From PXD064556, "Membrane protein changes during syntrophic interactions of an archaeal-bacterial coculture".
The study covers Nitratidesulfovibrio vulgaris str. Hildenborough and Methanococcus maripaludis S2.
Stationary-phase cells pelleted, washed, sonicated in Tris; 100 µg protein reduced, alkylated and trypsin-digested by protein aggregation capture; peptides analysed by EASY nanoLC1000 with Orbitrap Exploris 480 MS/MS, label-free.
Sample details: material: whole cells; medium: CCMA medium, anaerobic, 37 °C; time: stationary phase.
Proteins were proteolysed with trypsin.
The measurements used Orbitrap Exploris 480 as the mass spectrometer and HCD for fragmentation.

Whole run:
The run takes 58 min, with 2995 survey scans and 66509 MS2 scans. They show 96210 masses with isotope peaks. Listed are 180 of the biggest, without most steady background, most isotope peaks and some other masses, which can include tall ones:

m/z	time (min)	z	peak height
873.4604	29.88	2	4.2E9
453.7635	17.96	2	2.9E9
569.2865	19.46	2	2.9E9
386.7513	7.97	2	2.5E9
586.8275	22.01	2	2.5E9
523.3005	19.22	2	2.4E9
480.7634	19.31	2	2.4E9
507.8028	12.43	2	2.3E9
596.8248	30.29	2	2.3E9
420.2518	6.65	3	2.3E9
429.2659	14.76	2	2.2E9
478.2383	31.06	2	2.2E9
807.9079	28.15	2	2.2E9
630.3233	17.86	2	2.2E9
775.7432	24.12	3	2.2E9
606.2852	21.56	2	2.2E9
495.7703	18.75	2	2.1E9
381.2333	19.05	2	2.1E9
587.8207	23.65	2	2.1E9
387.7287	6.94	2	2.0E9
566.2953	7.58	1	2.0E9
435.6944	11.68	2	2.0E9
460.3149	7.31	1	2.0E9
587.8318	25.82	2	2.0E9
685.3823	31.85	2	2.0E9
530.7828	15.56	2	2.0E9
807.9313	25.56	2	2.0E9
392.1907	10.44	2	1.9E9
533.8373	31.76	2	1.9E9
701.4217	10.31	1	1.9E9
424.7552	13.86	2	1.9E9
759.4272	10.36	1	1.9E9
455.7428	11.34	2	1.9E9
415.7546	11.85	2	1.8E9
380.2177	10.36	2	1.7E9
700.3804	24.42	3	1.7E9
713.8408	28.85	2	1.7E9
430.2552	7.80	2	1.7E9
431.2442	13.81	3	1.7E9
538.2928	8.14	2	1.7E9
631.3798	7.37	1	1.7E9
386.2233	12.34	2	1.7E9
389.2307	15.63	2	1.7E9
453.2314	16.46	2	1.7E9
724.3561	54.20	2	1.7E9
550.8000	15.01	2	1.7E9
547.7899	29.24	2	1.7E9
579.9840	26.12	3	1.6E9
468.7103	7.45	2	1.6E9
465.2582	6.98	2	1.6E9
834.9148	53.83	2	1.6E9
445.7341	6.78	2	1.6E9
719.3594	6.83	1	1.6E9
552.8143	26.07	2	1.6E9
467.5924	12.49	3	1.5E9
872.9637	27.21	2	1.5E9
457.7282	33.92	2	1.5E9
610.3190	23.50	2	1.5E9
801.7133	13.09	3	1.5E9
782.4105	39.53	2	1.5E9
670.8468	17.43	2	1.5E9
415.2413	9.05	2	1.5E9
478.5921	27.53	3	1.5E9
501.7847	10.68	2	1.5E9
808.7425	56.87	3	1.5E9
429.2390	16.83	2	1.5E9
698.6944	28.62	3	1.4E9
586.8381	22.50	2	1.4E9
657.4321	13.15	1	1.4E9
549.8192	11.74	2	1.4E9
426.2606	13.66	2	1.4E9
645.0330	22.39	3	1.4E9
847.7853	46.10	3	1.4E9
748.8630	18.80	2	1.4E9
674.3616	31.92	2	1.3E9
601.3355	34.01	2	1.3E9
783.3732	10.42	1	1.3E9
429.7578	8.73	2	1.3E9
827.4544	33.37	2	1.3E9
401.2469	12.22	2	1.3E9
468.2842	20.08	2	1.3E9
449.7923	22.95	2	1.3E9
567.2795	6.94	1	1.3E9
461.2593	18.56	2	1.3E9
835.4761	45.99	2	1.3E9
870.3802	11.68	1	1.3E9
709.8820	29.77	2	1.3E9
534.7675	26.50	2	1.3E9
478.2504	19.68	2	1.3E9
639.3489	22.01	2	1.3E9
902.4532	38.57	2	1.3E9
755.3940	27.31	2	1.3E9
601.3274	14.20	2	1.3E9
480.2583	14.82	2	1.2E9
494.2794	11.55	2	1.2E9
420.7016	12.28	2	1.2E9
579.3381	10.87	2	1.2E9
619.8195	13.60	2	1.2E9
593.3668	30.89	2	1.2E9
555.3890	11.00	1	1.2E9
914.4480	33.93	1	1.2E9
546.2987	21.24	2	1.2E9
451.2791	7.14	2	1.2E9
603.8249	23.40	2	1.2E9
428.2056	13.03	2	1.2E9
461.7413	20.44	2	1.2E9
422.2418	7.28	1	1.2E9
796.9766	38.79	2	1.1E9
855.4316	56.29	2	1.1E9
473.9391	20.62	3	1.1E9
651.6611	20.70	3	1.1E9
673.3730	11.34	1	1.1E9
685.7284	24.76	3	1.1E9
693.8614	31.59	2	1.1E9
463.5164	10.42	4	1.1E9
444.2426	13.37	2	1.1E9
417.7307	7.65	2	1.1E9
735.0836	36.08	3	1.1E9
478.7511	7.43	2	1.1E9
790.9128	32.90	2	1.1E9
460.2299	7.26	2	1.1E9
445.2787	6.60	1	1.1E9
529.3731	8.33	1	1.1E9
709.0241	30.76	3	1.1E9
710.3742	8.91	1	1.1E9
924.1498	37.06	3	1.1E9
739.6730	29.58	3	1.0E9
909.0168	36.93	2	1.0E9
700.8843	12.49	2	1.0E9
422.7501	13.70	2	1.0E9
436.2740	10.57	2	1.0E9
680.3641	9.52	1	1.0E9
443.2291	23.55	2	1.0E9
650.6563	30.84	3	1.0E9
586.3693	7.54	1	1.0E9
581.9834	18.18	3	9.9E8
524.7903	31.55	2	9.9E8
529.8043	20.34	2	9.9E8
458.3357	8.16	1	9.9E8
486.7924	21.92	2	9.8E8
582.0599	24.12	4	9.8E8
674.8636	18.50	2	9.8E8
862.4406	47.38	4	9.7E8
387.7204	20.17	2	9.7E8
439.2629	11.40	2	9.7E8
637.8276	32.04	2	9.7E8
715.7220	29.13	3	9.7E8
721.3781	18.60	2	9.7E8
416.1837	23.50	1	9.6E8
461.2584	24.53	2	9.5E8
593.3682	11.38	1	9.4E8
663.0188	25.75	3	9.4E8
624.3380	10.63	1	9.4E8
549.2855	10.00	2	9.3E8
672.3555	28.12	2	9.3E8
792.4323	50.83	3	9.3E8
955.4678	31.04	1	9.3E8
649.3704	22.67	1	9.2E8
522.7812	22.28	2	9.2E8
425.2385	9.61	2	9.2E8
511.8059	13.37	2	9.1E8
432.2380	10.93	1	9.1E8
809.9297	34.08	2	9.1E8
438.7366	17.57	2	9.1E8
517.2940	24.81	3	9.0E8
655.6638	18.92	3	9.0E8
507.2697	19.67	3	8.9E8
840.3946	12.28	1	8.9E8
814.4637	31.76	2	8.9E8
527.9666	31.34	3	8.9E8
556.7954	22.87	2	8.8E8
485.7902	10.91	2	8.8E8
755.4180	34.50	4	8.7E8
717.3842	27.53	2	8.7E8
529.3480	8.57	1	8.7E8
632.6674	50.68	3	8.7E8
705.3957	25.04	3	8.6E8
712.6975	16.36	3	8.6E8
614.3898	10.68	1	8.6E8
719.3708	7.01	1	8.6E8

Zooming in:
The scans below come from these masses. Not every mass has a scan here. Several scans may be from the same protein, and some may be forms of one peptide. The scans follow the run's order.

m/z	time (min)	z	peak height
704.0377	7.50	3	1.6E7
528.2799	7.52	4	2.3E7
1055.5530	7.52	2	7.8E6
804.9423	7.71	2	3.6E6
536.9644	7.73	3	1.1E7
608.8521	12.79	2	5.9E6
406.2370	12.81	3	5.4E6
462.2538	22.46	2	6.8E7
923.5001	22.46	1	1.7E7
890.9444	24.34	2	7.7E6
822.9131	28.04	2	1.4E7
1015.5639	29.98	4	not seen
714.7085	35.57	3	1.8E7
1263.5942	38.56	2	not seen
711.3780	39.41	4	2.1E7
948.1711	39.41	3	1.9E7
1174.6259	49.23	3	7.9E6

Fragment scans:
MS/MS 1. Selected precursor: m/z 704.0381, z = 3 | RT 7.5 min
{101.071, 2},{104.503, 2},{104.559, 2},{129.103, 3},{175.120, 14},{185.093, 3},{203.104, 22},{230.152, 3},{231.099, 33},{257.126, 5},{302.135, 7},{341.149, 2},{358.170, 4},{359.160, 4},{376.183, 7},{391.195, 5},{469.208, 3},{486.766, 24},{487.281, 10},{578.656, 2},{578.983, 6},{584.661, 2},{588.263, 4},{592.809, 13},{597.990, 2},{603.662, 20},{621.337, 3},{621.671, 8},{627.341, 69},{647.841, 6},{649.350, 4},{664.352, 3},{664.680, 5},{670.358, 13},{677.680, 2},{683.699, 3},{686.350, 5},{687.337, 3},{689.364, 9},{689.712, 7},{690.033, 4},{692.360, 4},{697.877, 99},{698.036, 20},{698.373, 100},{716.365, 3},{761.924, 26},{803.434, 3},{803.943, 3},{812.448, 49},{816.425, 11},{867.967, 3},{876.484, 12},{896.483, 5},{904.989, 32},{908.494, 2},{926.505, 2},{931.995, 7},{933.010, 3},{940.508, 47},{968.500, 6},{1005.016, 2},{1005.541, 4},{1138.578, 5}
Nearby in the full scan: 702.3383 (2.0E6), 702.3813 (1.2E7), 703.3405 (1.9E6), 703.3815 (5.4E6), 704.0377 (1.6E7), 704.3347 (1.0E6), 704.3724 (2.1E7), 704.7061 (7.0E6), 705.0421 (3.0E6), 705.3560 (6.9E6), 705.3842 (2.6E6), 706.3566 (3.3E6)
Likeliest peptide: TEAGQTKPLPDRPAKESER 0.99
Assignments: 698.373 = y_12++ isotope, 697.877 = y_12++, 627.341 = y_17+++, 812.448 = y_14++, 940.508 = y_17++, 231.099 = b_2+, 904.989 = y_16++, 761.924 = y_13++, 486.766 = y_8++, 203.104 = a_2+, 698.036 = precursor-H2O+++, 603.662 = y_16+++, 175.120 = y_1+, 592.809 = y_10++, 670.358 = y_18+++, 876.484 = y_15++, 816.425 = y_7+, 689.364 = y_12-NH3++, 302.135 = b_3+, 931.995 = y_17-NH3++, 647.841 = b_12++, 968.500 = b_18++, 257.126 = AGQ internal, 391.195 = y_3+, 896.483 = y_16-NH3++, 1138.578 = b_11+, 588.263 = b_6+, 649.350 = y_11++, 359.160 = b_4+, 1005.541 = b_10-H2O+, 803.943 = y_14-NH3++, 469.208 = b_5-H2O+, 230.152 = TK internal, 867.967 = y_15-NH3++, 716.365 = b_7+, 803.434 = y_14-H2O++, 908.494 = b_9-H2O+, 101.071 = imm(Q), 1005.016 = y_18++, 926.505 = b_9+, 341.149 = b_4-H2O+

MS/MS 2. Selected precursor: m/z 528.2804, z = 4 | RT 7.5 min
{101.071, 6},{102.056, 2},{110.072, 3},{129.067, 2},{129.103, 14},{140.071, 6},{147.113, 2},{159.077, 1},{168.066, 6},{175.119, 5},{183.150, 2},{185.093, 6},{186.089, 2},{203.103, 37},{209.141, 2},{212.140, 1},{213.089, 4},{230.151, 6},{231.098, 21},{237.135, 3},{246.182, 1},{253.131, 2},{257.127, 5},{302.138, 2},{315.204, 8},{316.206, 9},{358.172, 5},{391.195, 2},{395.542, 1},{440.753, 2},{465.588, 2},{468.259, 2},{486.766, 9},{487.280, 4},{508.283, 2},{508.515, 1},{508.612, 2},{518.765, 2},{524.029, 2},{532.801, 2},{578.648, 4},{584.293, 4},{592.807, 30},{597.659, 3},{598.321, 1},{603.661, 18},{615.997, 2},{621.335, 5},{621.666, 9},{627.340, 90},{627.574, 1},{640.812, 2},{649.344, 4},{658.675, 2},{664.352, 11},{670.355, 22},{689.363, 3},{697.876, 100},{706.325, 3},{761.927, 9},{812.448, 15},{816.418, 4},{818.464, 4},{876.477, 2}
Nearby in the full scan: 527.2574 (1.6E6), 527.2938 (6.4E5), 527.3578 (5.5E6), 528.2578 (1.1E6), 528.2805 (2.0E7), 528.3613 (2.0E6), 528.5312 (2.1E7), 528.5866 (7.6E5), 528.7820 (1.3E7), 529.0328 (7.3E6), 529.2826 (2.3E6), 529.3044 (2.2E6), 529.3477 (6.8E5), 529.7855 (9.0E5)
The same neutral mass as scan 1, at another charge and at about the same time. Shared peaks include that scan's y_11++, y_12++, y_13++, y_14++, y_15++, y_16+++, y_17+++ and y_18+++.
Likeliest peptide: TEAGQTKPLPDRPAKESER 0.99
Assignments: 697.876 = y_12++, 627.340 = y_17+++, 203.103 = a_2+, 592.807 = y_10++, 670.355 = y_18+++, 231.098 = b_2+, 603.661 = y_16+++, 812.448 = y_14++, 486.766 = y_8++, 761.927 = y_13++, 230.151 = TK internal, 101.071 = imm(Q), 175.119 = y_1+, 358.172 = AGQT internal, 257.127 = AGQ internal, 649.344 = y_11++, 816.418 = y_7+, 584.293 = y_10-NH3++, 213.089 = b_2-H2O+, 689.363 = y_12-NH3++, 465.588 = y_12+++, 391.195 = y_3+, 102.056 = imm(E), 186.089 = GQ internal, 508.612 = y_13+++ isotope, 876.477 = y_15++, 508.283 = y_13+++, 129.067 = AG internal, 302.138 = b_3+, 212.140 = TK-H2O internal, 395.542 = y_10+++

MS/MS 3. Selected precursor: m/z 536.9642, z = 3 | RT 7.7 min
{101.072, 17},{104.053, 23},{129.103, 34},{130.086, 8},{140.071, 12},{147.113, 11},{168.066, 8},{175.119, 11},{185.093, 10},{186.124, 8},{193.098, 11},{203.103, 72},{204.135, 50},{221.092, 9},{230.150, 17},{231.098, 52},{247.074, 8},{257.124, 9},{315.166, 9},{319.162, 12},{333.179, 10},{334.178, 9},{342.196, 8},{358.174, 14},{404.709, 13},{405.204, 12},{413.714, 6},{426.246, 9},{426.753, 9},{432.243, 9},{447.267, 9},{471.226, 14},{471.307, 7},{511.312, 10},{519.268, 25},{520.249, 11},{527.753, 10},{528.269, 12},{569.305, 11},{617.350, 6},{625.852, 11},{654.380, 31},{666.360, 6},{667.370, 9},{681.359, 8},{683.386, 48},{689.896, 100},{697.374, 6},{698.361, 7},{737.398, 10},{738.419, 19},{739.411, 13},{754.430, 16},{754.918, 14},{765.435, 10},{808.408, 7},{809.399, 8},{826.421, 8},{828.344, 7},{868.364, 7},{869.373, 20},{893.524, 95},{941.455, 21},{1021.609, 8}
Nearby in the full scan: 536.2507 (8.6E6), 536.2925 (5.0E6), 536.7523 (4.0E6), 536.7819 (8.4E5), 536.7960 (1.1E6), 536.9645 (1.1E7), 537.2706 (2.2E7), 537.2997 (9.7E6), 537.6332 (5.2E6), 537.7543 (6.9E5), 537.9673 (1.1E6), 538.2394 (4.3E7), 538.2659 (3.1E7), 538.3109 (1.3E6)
Relative to scan 1, the neutral mass is about 501.22 Da lighter. The peaks in common include scan 1's b_2+. Moved by the same mass, divided by the ion's charge: scan 1's y_10++ to 342.196 (y_6++ here), y_12++ to 447.267 (y_8++ here), y_13++ to 511.312 (y_9++ here), y_16++ to 654.380 (y_12++ here), y_17++ to 689.896 (y_13++ here).
Likeliest peptide: TEAGQTKPLPDRPAK 0.99
Assignments: 689.896 = y_13++, 893.524 = y_8+, 203.103 = a_2+, 231.098 = b_2+, 683.386 = y_6+, 129.103 = y_1-H2O+, 654.380 = y_12++, 230.150 = TK internal, 101.072 = imm(Q), 358.174 = AGQT internal, 569.305 = y_5-NH3+, 147.113 = y_1+, 511.312 = y_9++, 447.267 = y_8++, 257.124 = AGQ internal, 1021.609 = y_9+, 130.086 = y_1-NH3+, 342.196 = y_6++, 471.307 = y_4+, 617.350 = y_11-NH3++, 666.360 = y_6-NH3+

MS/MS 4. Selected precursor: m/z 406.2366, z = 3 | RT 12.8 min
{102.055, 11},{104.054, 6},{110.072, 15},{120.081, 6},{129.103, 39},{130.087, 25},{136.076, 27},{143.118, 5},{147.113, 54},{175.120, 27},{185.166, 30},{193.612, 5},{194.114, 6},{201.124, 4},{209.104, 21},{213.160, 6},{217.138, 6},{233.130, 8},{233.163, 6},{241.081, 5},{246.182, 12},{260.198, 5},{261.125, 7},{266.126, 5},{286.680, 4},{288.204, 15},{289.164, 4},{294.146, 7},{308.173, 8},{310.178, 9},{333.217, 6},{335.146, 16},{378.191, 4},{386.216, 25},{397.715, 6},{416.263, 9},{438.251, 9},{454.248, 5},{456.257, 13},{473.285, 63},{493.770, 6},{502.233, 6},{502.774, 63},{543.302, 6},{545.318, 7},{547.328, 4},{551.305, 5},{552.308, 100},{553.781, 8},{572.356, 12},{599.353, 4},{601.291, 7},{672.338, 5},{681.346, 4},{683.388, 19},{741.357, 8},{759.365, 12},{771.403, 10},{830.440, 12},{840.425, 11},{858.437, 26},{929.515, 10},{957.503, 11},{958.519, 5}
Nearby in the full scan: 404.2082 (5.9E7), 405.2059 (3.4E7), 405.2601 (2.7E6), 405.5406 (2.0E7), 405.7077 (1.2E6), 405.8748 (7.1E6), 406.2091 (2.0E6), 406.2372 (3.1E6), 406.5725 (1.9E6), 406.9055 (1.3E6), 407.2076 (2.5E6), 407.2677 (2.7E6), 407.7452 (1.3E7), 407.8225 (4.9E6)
Likeliest peptide: IVERTDGLSVK 0.99
Assignments: 552.308 = y_10++, 502.774 = y_9++, 147.113 = y_1+, 129.103 = y_1-H2O+, 185.166 = a_2+, 130.087 = y_1-NH3+, 246.182 = y_2+, 102.055 = imm(E), 771.403 = b_7+, 438.251 = y_8++, 333.217 = y_3+, 213.160 = b_2+, 543.302 = y_10-H2O++, 493.770 = y_9-H2O++, 599.353 = b_5+

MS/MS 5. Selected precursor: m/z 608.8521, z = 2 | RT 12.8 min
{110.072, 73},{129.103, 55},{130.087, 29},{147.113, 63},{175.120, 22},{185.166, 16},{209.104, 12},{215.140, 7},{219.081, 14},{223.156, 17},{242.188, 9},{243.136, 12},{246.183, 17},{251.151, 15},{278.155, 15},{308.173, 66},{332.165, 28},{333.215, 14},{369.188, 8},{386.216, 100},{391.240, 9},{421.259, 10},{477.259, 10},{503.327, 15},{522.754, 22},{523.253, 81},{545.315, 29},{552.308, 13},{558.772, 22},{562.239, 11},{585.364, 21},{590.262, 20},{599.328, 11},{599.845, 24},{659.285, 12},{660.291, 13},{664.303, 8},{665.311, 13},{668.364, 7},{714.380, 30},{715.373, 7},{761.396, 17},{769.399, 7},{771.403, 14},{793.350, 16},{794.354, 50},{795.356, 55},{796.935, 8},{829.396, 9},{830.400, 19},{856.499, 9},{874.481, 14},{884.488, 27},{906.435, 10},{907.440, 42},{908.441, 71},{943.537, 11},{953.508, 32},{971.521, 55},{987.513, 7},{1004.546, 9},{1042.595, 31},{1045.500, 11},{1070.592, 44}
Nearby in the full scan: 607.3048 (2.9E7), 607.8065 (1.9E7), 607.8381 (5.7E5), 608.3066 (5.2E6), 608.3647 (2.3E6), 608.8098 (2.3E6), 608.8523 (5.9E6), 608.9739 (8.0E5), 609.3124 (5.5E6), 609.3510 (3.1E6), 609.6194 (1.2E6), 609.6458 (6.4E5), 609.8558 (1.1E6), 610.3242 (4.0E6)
The same neutral mass as scan 4, in a different charge state and at about the same time. Shared peaks include that scan's b_7+, y_1+, y_2+, y_3+ and y_10++.
Likeliest peptide: IVERTDGLSVK 0.99
Assignments: 147.113 = y_1+, 129.103 = y_1-H2O+, 971.521 = b_9+, 1070.592 = b_10+, 953.508 = b_9-H2O+, 1042.595 = a_10+, 714.380 = b_6+, 130.087 = y_1-NH3+, 884.488 = b_8+, 599.845 = precursor-H2O++, 246.183 = y_2+, 185.166 = a_2+, 503.327 = y_5+, 771.403 = b_7+, 333.215 = y_3+, 552.308 = y_10++, 477.259 = b_9-H2O++, 856.499 = a_8+, 1004.546 = y_9+, 987.513 = y_9-NH3+
Probable co-eluting peptide: VAHIEYDPNR, 2+, precursor 607.31. Ions: 175.120 = y_1+, 308.173 = b_3+, 386.216 = y_3+, 421.259 = b_4+, 793.350 = y_6+, 906.435 = y_7+

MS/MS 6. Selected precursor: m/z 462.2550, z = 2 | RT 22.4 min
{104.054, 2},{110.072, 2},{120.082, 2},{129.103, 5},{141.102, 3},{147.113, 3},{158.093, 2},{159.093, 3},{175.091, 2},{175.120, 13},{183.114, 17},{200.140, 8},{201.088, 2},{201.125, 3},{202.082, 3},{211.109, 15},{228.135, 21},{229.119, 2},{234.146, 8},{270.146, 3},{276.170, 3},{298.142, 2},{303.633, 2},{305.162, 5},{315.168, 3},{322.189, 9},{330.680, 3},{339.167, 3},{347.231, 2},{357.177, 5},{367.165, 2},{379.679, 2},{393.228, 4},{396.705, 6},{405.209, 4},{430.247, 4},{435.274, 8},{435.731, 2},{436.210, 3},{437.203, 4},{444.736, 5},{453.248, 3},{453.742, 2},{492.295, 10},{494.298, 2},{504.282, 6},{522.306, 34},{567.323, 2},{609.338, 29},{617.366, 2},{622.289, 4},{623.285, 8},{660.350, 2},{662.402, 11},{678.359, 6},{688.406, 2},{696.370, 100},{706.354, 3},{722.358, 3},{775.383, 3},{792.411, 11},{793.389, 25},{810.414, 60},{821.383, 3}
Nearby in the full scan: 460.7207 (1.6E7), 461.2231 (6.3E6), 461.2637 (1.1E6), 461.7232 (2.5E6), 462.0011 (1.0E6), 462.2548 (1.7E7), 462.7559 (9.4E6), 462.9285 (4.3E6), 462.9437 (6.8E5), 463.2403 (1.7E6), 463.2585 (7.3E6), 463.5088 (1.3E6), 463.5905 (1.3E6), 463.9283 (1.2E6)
Likeliest peptide: LNSSSLFR 0.99
Assignments: 696.370 = y_6+, 810.414 = y_7+, 522.306 = y_4+, 609.338 = y_5+, 793.389 = y_7-NH3+, 228.135 = b_2+, 183.114 = SL-H2O internal, 211.109 = b_2-NH3+, 175.120 = y_1+, 792.411 = y_7-H2O+, 322.189 = y_2+, 200.140 = a_2+, 435.274 = y_3+, 396.705 = y_7-H2O++, 678.359 = y_6-H2O+, 305.162 = y_2-NH3+, 315.168 = b_3+, 202.082 = NS internal, 201.125 = SL internal, 453.248 = precursor-H2O++, 298.142 = b_3-NH3+, 158.093 = y_1-NH3+, 453.742 = precursor-NH3++, 120.082 = imm(F)
Probable co-eluting peptide: INKDVEALVETR, 3+, precursor 462.93. Ions: 276.170 = y_2+, 405.209 = y_3+, 504.282 = y_4+, 617.366 = y_5+, 688.406 = y_6+

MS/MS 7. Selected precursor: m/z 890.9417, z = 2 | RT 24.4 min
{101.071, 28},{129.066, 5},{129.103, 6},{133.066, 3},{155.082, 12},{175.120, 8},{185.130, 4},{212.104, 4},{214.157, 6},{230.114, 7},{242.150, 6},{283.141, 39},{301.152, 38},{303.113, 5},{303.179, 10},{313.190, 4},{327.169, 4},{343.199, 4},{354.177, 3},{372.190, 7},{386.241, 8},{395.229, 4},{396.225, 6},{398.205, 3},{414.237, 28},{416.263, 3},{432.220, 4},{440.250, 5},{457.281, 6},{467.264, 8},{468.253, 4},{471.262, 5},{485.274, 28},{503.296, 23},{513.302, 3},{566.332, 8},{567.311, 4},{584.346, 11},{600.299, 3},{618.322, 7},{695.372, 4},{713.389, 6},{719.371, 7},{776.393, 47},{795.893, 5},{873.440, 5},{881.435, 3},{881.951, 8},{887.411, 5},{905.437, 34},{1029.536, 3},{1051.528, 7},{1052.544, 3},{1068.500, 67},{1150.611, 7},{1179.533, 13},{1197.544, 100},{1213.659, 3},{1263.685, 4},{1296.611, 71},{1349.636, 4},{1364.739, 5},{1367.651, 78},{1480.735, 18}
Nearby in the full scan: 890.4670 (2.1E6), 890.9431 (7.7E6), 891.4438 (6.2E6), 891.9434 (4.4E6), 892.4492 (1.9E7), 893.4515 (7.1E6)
Likeliest peptide: ATQIAVEYEGTDSIGAR 0.99
Assignments: 1197.544 = y_11+, 1367.651 = y_13+, 1296.611 = y_12+, 1068.500 = y_10+, 776.393 = y_8+, 283.141 = b_3-H2O+, 301.152 = b_3+, 905.437 = y_9+, 414.237 = b_4+, 485.274 = b_5+, 101.071 = imm(Q), 503.296 = y_5+, 1480.735 = y_14+, 1179.533 = y_11-H2O+, 155.082 = b_2-H2O+, 584.346 = b_6+, 303.179 = y_3+, 467.264 = b_5-H2O+, 566.332 = b_6-H2O+, 175.120 = y_1+, 386.241 = a_4+, 230.114 = TQ internal, 719.371 = y_7+, 618.322 = y_6+, 242.150 = QI internal, 713.389 = b_7+, 214.157 = QI-CO internal, 457.281 = a_5+, 396.225 = b_4-H2O+, 795.893 = y_15-H2O++, 129.066 = GA internal, 185.130 = IA internal, 313.190 = QIA internal, 695.372 = b_7-H2O+, 1349.636 = y_13-H2O+, 567.311 = b_6-NH3+, 343.199 = TQI internal, 212.104 = TQ-H2O internal, 416.263 = y_4+
Probable co-eluting peptide: GMNITIVTTATTDKEGK, 2+, precursor 890.47. Ions: 303.113 = b_3+, 1051.528 = y_10+, 1263.685 = y_12+, 1364.739 = y_13+

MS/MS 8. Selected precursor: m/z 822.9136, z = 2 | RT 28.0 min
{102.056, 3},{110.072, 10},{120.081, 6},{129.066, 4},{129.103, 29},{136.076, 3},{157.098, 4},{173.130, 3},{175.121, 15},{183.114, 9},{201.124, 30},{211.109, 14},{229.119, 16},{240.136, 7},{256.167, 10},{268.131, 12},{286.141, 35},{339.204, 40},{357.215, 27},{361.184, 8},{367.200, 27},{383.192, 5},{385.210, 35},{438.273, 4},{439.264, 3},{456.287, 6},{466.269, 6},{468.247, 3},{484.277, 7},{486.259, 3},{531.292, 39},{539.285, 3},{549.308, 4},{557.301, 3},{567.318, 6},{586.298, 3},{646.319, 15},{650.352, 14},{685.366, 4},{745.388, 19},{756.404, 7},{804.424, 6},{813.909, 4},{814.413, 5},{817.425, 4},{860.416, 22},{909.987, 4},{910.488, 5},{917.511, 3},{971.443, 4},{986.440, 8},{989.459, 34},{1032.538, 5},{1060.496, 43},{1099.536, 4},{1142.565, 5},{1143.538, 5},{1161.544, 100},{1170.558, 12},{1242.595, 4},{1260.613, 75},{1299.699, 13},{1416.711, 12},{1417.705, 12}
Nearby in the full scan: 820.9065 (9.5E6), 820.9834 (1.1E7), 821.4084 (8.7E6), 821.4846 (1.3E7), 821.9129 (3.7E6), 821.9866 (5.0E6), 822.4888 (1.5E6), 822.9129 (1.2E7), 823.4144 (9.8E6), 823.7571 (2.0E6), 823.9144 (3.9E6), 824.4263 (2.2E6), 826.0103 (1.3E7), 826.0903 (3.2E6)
Likeliest peptide: EVGVVTAEDVDGLADR 0.99
Assignments: 1161.544 = y_11+, 1260.613 = y_12+, 1060.496 = y_10+, 531.292 = y_5+, 385.210 = b_4+, 286.141 = b_3+, 989.459 = y_9+, 201.124 = a_2+, 129.103 = VG-CO internal, 357.215 = a_4+, 367.200 = b_4-H2O+, 860.416 = y_8+, 745.388 = y_7+, 229.119 = b_2+, 646.319 = y_6+, 175.121 = y_1+, 211.109 = b_2-H2O+, 1417.705 = y_14+ isotope, 1416.711 = y_14+, 268.131 = b_3-H2O+, 256.167 = VGV internal, 361.184 = y_3+, 484.277 = b_5+, 567.318 = b_6-H2O+, 456.287 = a_5+, 466.269 = b_5-H2O+, 814.413 = precursor-H2O++ isotope, 1143.538 = y_11-H2O+, 157.098 = VG internal, 1242.595 = y_12-H2O+, 971.443 = y_9-H2O+, 813.909 = precursor-H2O++, 102.056 = a_1+

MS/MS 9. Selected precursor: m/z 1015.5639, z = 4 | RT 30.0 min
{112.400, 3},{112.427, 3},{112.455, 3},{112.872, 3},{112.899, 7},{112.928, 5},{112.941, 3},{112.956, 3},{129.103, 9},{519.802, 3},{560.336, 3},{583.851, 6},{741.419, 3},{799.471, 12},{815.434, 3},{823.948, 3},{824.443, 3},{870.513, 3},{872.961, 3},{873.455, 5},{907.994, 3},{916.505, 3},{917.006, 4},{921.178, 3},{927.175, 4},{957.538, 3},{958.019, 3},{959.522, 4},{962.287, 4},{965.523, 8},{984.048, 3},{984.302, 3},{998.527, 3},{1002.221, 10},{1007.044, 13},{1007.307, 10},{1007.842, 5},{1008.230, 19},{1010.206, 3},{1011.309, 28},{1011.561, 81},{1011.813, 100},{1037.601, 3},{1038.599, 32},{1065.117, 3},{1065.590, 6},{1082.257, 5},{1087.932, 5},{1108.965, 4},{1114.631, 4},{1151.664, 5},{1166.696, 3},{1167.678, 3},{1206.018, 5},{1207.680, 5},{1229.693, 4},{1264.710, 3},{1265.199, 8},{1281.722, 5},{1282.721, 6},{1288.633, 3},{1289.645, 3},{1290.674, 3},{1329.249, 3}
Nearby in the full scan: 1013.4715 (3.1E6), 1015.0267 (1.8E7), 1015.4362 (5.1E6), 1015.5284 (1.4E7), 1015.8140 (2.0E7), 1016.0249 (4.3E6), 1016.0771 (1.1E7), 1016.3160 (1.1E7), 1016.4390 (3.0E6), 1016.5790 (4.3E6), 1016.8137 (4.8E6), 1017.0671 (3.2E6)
Likeliest peptide: unknown

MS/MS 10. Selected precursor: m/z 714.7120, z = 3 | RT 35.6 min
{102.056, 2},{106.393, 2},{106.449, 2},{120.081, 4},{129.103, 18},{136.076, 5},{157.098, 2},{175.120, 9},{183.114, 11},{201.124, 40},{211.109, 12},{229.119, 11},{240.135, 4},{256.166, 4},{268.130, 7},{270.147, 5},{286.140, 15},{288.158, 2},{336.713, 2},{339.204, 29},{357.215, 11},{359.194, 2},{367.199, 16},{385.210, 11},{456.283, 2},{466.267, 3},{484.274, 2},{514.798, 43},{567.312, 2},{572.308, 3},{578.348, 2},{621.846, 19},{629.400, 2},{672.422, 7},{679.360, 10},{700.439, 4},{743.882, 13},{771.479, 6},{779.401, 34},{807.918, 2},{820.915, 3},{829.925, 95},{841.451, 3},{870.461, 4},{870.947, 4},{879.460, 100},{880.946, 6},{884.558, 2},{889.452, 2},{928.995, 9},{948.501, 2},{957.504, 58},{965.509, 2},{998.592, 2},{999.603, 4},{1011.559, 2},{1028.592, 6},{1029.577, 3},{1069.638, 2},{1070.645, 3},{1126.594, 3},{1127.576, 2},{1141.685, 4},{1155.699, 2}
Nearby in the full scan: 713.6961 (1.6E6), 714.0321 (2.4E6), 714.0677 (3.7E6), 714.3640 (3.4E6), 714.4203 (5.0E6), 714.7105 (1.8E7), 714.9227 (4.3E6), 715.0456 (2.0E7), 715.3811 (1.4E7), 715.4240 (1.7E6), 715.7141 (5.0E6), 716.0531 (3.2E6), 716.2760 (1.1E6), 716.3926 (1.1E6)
Compared with scan 8, the neutral mass is about 497.30 Da heavier. The peaks in common include that scan's b_2+, b_3+, b_4+, b_5+ and y_1+. Shifted by that mass: that scan's y_5+ to 1028.592 (y_9+ here).
Likeliest peptide: EVGVVTAEDVDGLADRIVER 0.99
Assignments: 879.460 = y_16++, 829.925 = y_15++, 957.504 = y_18++, 514.798 = y_9++, 201.124 = a_2+, 779.401 = y_14++, 621.846 = y_11++, 129.103 = VG-CO internal, 367.199 = b_4-H2O+, 286.140 = b_3+, 743.882 = y_13++, 211.109 = b_2-H2O+, 385.210 = b_4+, 229.119 = b_2+, 357.215 = a_4+, 679.360 = y_12++, 175.120 = y_1+, 928.995 = y_17++, 268.130 = b_3-H2O+, 672.422 = y_5+, 1028.592 = y_9+, 870.947 = y_16-NH3++, 256.166 = VGV internal, 466.267 = b_5-H2O+, 572.308 = y_10++, 1126.594 = y_10-NH3+, 841.451 = y_7-NH3+, 820.915 = y_15-H2O++, 484.274 = b_5+, 1011.559 = y_9-NH3+, 336.713 = y_5++, 948.501 = y_18-H2O++, 157.098 = VG internal, 102.056 = a_1+, 456.283 = a_5+, 567.312 = b_6-H2O+
Probable co-eluting peptide: STVAANLAAGLALAGK, 2+, precursor 714.42. Ions: 288.158 = b_3+, 359.194 = b_4+, 629.400 = y_7+, 700.439 = y_8+, 771.479 = y_9+, 884.558 = y_10+, 1069.638 = y_12+

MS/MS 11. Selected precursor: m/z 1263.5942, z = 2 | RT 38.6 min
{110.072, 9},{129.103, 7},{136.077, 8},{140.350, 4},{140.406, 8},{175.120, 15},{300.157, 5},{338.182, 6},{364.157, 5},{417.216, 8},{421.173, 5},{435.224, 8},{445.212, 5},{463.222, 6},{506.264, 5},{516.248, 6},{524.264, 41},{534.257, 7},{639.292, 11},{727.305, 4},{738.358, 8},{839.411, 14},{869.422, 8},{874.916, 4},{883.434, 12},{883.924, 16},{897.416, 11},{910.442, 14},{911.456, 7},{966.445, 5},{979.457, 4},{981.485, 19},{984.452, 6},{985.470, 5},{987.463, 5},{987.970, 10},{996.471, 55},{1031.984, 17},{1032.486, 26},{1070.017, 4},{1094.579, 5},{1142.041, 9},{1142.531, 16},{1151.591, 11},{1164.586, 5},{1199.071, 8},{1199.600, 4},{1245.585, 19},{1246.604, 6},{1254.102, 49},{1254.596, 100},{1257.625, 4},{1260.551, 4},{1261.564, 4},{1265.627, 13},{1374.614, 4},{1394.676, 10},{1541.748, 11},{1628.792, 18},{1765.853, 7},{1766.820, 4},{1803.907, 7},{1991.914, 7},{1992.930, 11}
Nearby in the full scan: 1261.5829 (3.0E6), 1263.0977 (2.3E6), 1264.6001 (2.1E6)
Likeliest peptide: no peptide assigned

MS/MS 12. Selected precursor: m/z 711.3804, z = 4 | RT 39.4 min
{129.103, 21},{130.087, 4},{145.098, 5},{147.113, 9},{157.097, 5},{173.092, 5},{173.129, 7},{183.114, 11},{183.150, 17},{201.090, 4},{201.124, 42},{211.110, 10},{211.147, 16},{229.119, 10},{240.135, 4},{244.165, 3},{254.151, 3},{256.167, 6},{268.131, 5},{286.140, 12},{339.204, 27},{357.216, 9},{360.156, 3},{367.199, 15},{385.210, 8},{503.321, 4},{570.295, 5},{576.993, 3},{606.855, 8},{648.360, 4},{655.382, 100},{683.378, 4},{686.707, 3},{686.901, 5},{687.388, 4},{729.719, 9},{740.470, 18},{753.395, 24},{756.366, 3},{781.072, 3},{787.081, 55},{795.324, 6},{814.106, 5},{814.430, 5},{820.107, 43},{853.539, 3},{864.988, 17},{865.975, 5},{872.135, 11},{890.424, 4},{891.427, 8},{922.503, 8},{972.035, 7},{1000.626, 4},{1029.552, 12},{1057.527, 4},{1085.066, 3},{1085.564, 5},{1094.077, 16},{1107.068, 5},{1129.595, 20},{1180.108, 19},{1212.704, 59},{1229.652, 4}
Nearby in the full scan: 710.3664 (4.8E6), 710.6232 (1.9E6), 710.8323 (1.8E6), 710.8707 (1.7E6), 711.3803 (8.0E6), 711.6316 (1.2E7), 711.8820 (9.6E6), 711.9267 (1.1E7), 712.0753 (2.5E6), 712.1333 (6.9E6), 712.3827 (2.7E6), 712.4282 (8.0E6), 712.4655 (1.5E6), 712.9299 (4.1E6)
Compared with scan 10, this peptide measures about 700.38 Da heavier. Shared peaks include that scan's b_2+, b_3+ and b_4+. Shifted by that mass, divided by the ion's charge: scan 10's y_5++ to 686.901 (y_12++ here), y_9++ to 864.988 (y_16++ here), y_10++ to 922.503 (y_17++ here), y_11++ to 972.035 (y_18++ here), y_12++ to 1029.552 (y_19++ here).
Likeliest peptide: EVGVVTAEDVDGLADRIVERTDGLSVK 0.99
Assignments: 787.081 = y_22+++, 820.107 = y_23+++, 201.124 = a_2+, 753.395 = y_21+++, 129.103 = y_1-H2O+, 1129.595 = y_21++, 1180.108 = y_22++, 864.988 = y_16++, 1094.077 = y_20++, 367.199 = b_4-H2O+, 1029.552 = y_19++, 286.140 = b_3+, 872.135 = y_25+++, 211.110 = b_2-H2O+, 229.119 = b_2+, 357.216 = a_4+, 147.113 = y_1+, 729.719 = y_20+++, 922.503 = y_17++, 385.210 = b_4+, 972.035 = y_18++, 256.167 = VGV internal, 173.092 = TA internal, 268.131 = b_3-H2O+, 157.097 = VG internal, 1085.564 = y_20-NH3++, 686.901 = y_12++, 145.098 = TA-CO internal, 503.321 = y_5+, 648.360 = y_18+++, 130.087 = y_1-NH3+, 201.090 = AE internal, 1229.652 = y_23++, 576.993 = y_16+++, 1085.066 = y_20-H2O++, 686.707 = y_19+++
Probable co-eluting peptide: LPPDFIPVLVGQK, 2+, precursor 711.93. Ions: 211.147 = b_2+, 570.295 = b_5+, 683.378 = b_6+, 740.470 = y_7+, 1000.626 = y_9+, 1212.704 = y_11+

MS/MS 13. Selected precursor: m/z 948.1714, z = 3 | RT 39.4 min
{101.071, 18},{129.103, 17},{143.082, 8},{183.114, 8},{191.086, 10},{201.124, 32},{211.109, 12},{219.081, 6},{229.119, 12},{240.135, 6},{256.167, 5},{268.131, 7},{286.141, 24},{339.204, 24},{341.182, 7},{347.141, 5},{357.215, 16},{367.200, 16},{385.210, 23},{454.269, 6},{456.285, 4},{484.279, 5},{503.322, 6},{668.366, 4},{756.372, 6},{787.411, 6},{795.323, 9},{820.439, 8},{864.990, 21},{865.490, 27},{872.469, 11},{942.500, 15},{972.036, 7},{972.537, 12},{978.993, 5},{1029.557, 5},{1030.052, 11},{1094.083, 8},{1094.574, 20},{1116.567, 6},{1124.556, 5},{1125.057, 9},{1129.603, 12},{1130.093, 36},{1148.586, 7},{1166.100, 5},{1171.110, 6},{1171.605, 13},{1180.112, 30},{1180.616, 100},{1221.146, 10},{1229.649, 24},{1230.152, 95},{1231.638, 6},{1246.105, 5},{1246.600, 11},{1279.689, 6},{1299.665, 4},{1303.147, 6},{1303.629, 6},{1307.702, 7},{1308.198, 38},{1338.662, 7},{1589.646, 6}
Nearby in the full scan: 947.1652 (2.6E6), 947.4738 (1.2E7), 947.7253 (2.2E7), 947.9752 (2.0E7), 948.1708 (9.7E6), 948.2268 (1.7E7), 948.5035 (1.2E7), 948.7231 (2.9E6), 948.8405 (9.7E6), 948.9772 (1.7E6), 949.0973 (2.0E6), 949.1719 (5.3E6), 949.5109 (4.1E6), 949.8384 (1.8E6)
Same neutral mass as scan 12, in a different charge state and at about the same time. Shared peaks include scan 12's b_3+, b_4+, y_5+, y_16++, y_18++, y_19++, y_22++ and y_23++.
Likeliest peptide: EVGVVTAEDVDGLADRIVERTDGLSVK 0.90
Assignments: 201.124 = a_2+, 1180.112 = y_22++, 865.490 = y_16++ isotope, 1229.649 = y_23++, 286.141 = b_3+, 385.210 = b_4+, 864.990 = y_16++, 129.103 = y_1-H2O+, 357.215 = a_4+, 367.200 = b_4-H2O+, 942.500 = precursor-NH3+++, 1171.605 = y_22-NH3++, 211.109 = b_2-H2O+, 229.119 = b_2+, 972.537 = y_18++ isotope, 1030.052 = y_19++ isotope, 1221.146 = y_23-NH3++, 268.131 = b_3-H2O+, 972.036 = y_18++, 1307.702 = y_25++, 1171.110 = y_22-H2O++, 503.322 = y_5+, 484.279 = b_5+, 1029.557 = y_19++, 256.167 = VGV internal, 456.285 = a_5+

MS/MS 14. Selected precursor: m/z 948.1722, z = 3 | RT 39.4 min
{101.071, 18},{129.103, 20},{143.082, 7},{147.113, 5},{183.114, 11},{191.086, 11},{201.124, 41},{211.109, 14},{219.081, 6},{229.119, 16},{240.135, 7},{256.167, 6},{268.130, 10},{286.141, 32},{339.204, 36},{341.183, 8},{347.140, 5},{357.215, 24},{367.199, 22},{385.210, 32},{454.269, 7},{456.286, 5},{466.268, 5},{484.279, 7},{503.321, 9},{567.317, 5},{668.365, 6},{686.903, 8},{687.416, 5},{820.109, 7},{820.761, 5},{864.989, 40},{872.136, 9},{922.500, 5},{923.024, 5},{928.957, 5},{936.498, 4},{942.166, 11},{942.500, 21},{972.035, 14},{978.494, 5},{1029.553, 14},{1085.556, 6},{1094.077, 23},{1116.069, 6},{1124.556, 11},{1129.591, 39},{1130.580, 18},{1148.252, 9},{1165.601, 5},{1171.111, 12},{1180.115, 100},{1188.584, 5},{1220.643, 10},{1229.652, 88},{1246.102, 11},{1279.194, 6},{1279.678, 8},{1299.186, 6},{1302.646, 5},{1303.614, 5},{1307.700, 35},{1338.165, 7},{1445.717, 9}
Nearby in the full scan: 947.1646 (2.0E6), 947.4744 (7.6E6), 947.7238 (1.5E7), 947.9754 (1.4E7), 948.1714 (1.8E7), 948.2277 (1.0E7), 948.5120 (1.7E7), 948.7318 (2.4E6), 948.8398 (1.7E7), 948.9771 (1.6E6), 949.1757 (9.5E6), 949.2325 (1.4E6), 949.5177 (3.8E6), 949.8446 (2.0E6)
Same neutral mass as scan 12, at another charge and at about the same time. Shared peaks include that scan's y_17++, y_18++, y_19++, y_20++, y_21++, y_22++, y_23++ and y_25+++.
Likeliest peptide: EVGVVTAEDVDGLADRIVERTDGLSVK 0.99
Assignments: 1180.115 = y_22++, 1229.652 = y_23++, 201.124 = a_2+, 864.989 = y_16++, 1129.591 = y_21++, 1307.700 = y_25++, 286.141 = b_3+, 385.210 = b_4+, 357.215 = a_4+, 1094.077 = y_20++, 367.199 = b_4-H2O+, 942.500 = precursor-NH3+++, 129.103 = y_1-H2O+, 229.119 = b_2+, 1029.553 = y_19++, 972.035 = y_18++, 211.109 = b_2-H2O+, 1171.111 = y_22-H2O++, 942.166 = precursor-H2O+++, 268.130 = b_3-H2O+, 1220.643 = y_23-H2O++, 872.136 = y_25+++, 503.321 = y_5+, 686.903 = y_12++, 484.279 = b_5+, 256.167 = VGV internal, 1299.186 = y_25-NH3++, 1279.194 = y_24++, 1085.556 = y_20-NH3++, 567.317 = b_6-H2O+, 456.286 = a_5+, 466.268 = b_5-H2O+, 147.113 = y_1+, 922.500 = y_17++

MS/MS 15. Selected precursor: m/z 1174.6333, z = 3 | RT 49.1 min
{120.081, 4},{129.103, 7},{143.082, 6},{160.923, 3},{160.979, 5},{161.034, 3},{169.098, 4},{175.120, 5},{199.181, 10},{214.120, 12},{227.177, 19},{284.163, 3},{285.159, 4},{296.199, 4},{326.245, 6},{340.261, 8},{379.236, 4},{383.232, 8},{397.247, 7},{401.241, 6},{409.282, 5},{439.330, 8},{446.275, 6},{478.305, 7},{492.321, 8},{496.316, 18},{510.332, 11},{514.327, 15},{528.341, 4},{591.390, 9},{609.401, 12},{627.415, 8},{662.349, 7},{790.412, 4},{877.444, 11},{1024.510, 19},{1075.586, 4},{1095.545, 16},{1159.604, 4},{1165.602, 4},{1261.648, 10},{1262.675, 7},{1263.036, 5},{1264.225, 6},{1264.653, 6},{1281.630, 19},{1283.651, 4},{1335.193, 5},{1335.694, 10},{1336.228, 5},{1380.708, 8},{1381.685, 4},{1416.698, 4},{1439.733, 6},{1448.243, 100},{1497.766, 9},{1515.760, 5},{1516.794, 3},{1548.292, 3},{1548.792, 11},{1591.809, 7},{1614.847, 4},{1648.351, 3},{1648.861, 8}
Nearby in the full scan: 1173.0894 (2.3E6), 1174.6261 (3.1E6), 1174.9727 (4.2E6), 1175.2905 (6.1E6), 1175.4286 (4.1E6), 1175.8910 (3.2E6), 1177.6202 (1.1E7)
Likeliest peptide: ILLSTVPEFPSRPGVGSAYAVVWAFSQSEGTLR 0.99
Assignments: 1448.243 = y_27++, 1281.630 = y_11+, 227.177 = b_2+, 1024.510 = y_9+, 1095.545 = y_10+, 609.401 = b_6-H2O+, 214.120 = GVG internal, 877.444 = y_8+, 1548.792 = y_29++ isotope, 510.332 = b_5-H2O+, 1335.694 = y_25++ isotope, 199.181 = a_2+, 1261.648 = y_24++, 1497.766 = y_28++, 627.415 = b_6+, 1380.708 = y_12+, 1648.861 = y_31++ isotope, 340.261 = b_3+, 662.349 = y_6+, 1591.809 = y_30++, 1439.733 = y_27-NH3++, 446.275 = y_4+, 401.241 = LSTV internal, 175.120 = y_1+, 1335.193 = y_25++, 409.282 = b_4-H2O+, 790.412 = y_7+, 528.341 = b_5+, 120.081 = imm(F), 1648.351 = y_31++, 1548.292 = y_29++

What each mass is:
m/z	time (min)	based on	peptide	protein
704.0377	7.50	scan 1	TEAGQTKPLPDRPAKESER	Lipoprotein (Q72E38)
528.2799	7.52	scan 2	TEAGQTKPLPDRPAKESER	Lipoprotein (Q72E38)
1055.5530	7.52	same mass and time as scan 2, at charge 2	TEAGQTKPLPDRPAKESER	Lipoprotein (Q72E38)
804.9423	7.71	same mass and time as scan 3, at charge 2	TEAGQTKPLPDRPAK	Lipoprotein (Q72E38)
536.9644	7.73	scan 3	TEAGQTKPLPDRPAK	Lipoprotein (Q72E38)
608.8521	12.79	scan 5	IVERTDGLSVK	Lipoprotein (Q72E38)
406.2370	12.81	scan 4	IVERTDGLSVK	Lipoprotein (Q72E38)
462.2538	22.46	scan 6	LNSSSLFR	Lipoprotein (Q72E38)
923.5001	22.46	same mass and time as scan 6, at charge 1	LNSSSLFR	Lipoprotein (Q72E38)
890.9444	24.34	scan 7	ATQIAVEYEGTDSIGAR	Lipoprotein (Q72E38)
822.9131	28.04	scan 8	EVGVVTAEDVDGLADR	Lipoprotein (Q72E38)
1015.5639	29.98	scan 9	unassigned	-
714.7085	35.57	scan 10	EVGVVTAEDVDGLADRIVER	Lipoprotein (Q72E38)
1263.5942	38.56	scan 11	unassigned	-
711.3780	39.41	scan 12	EVGVVTAEDVDGLADRIVERTDGLSVK	Lipoprotein (Q72E38)
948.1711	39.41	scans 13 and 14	EVGVVTAEDVDGLADRIVERTDGLSVK	Lipoprotein (Q72E38)
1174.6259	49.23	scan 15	ILLSTVPEFPSRPGVGSAYAVVWAFSQSEGTLR	Lipoprotein (Q72E38)

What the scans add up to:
- Scans 1, 2, 3, 4, 5, 6, 7, 8, 10, 12, 13, 14 and 15: 9 peptides of Lipoprotein (DVU_0741, Q72E38, Nitratidesulfovibrio vulgaris). These scans cover residues 26-61, 70-77, 88-120 and 126-152 of its 158 residues.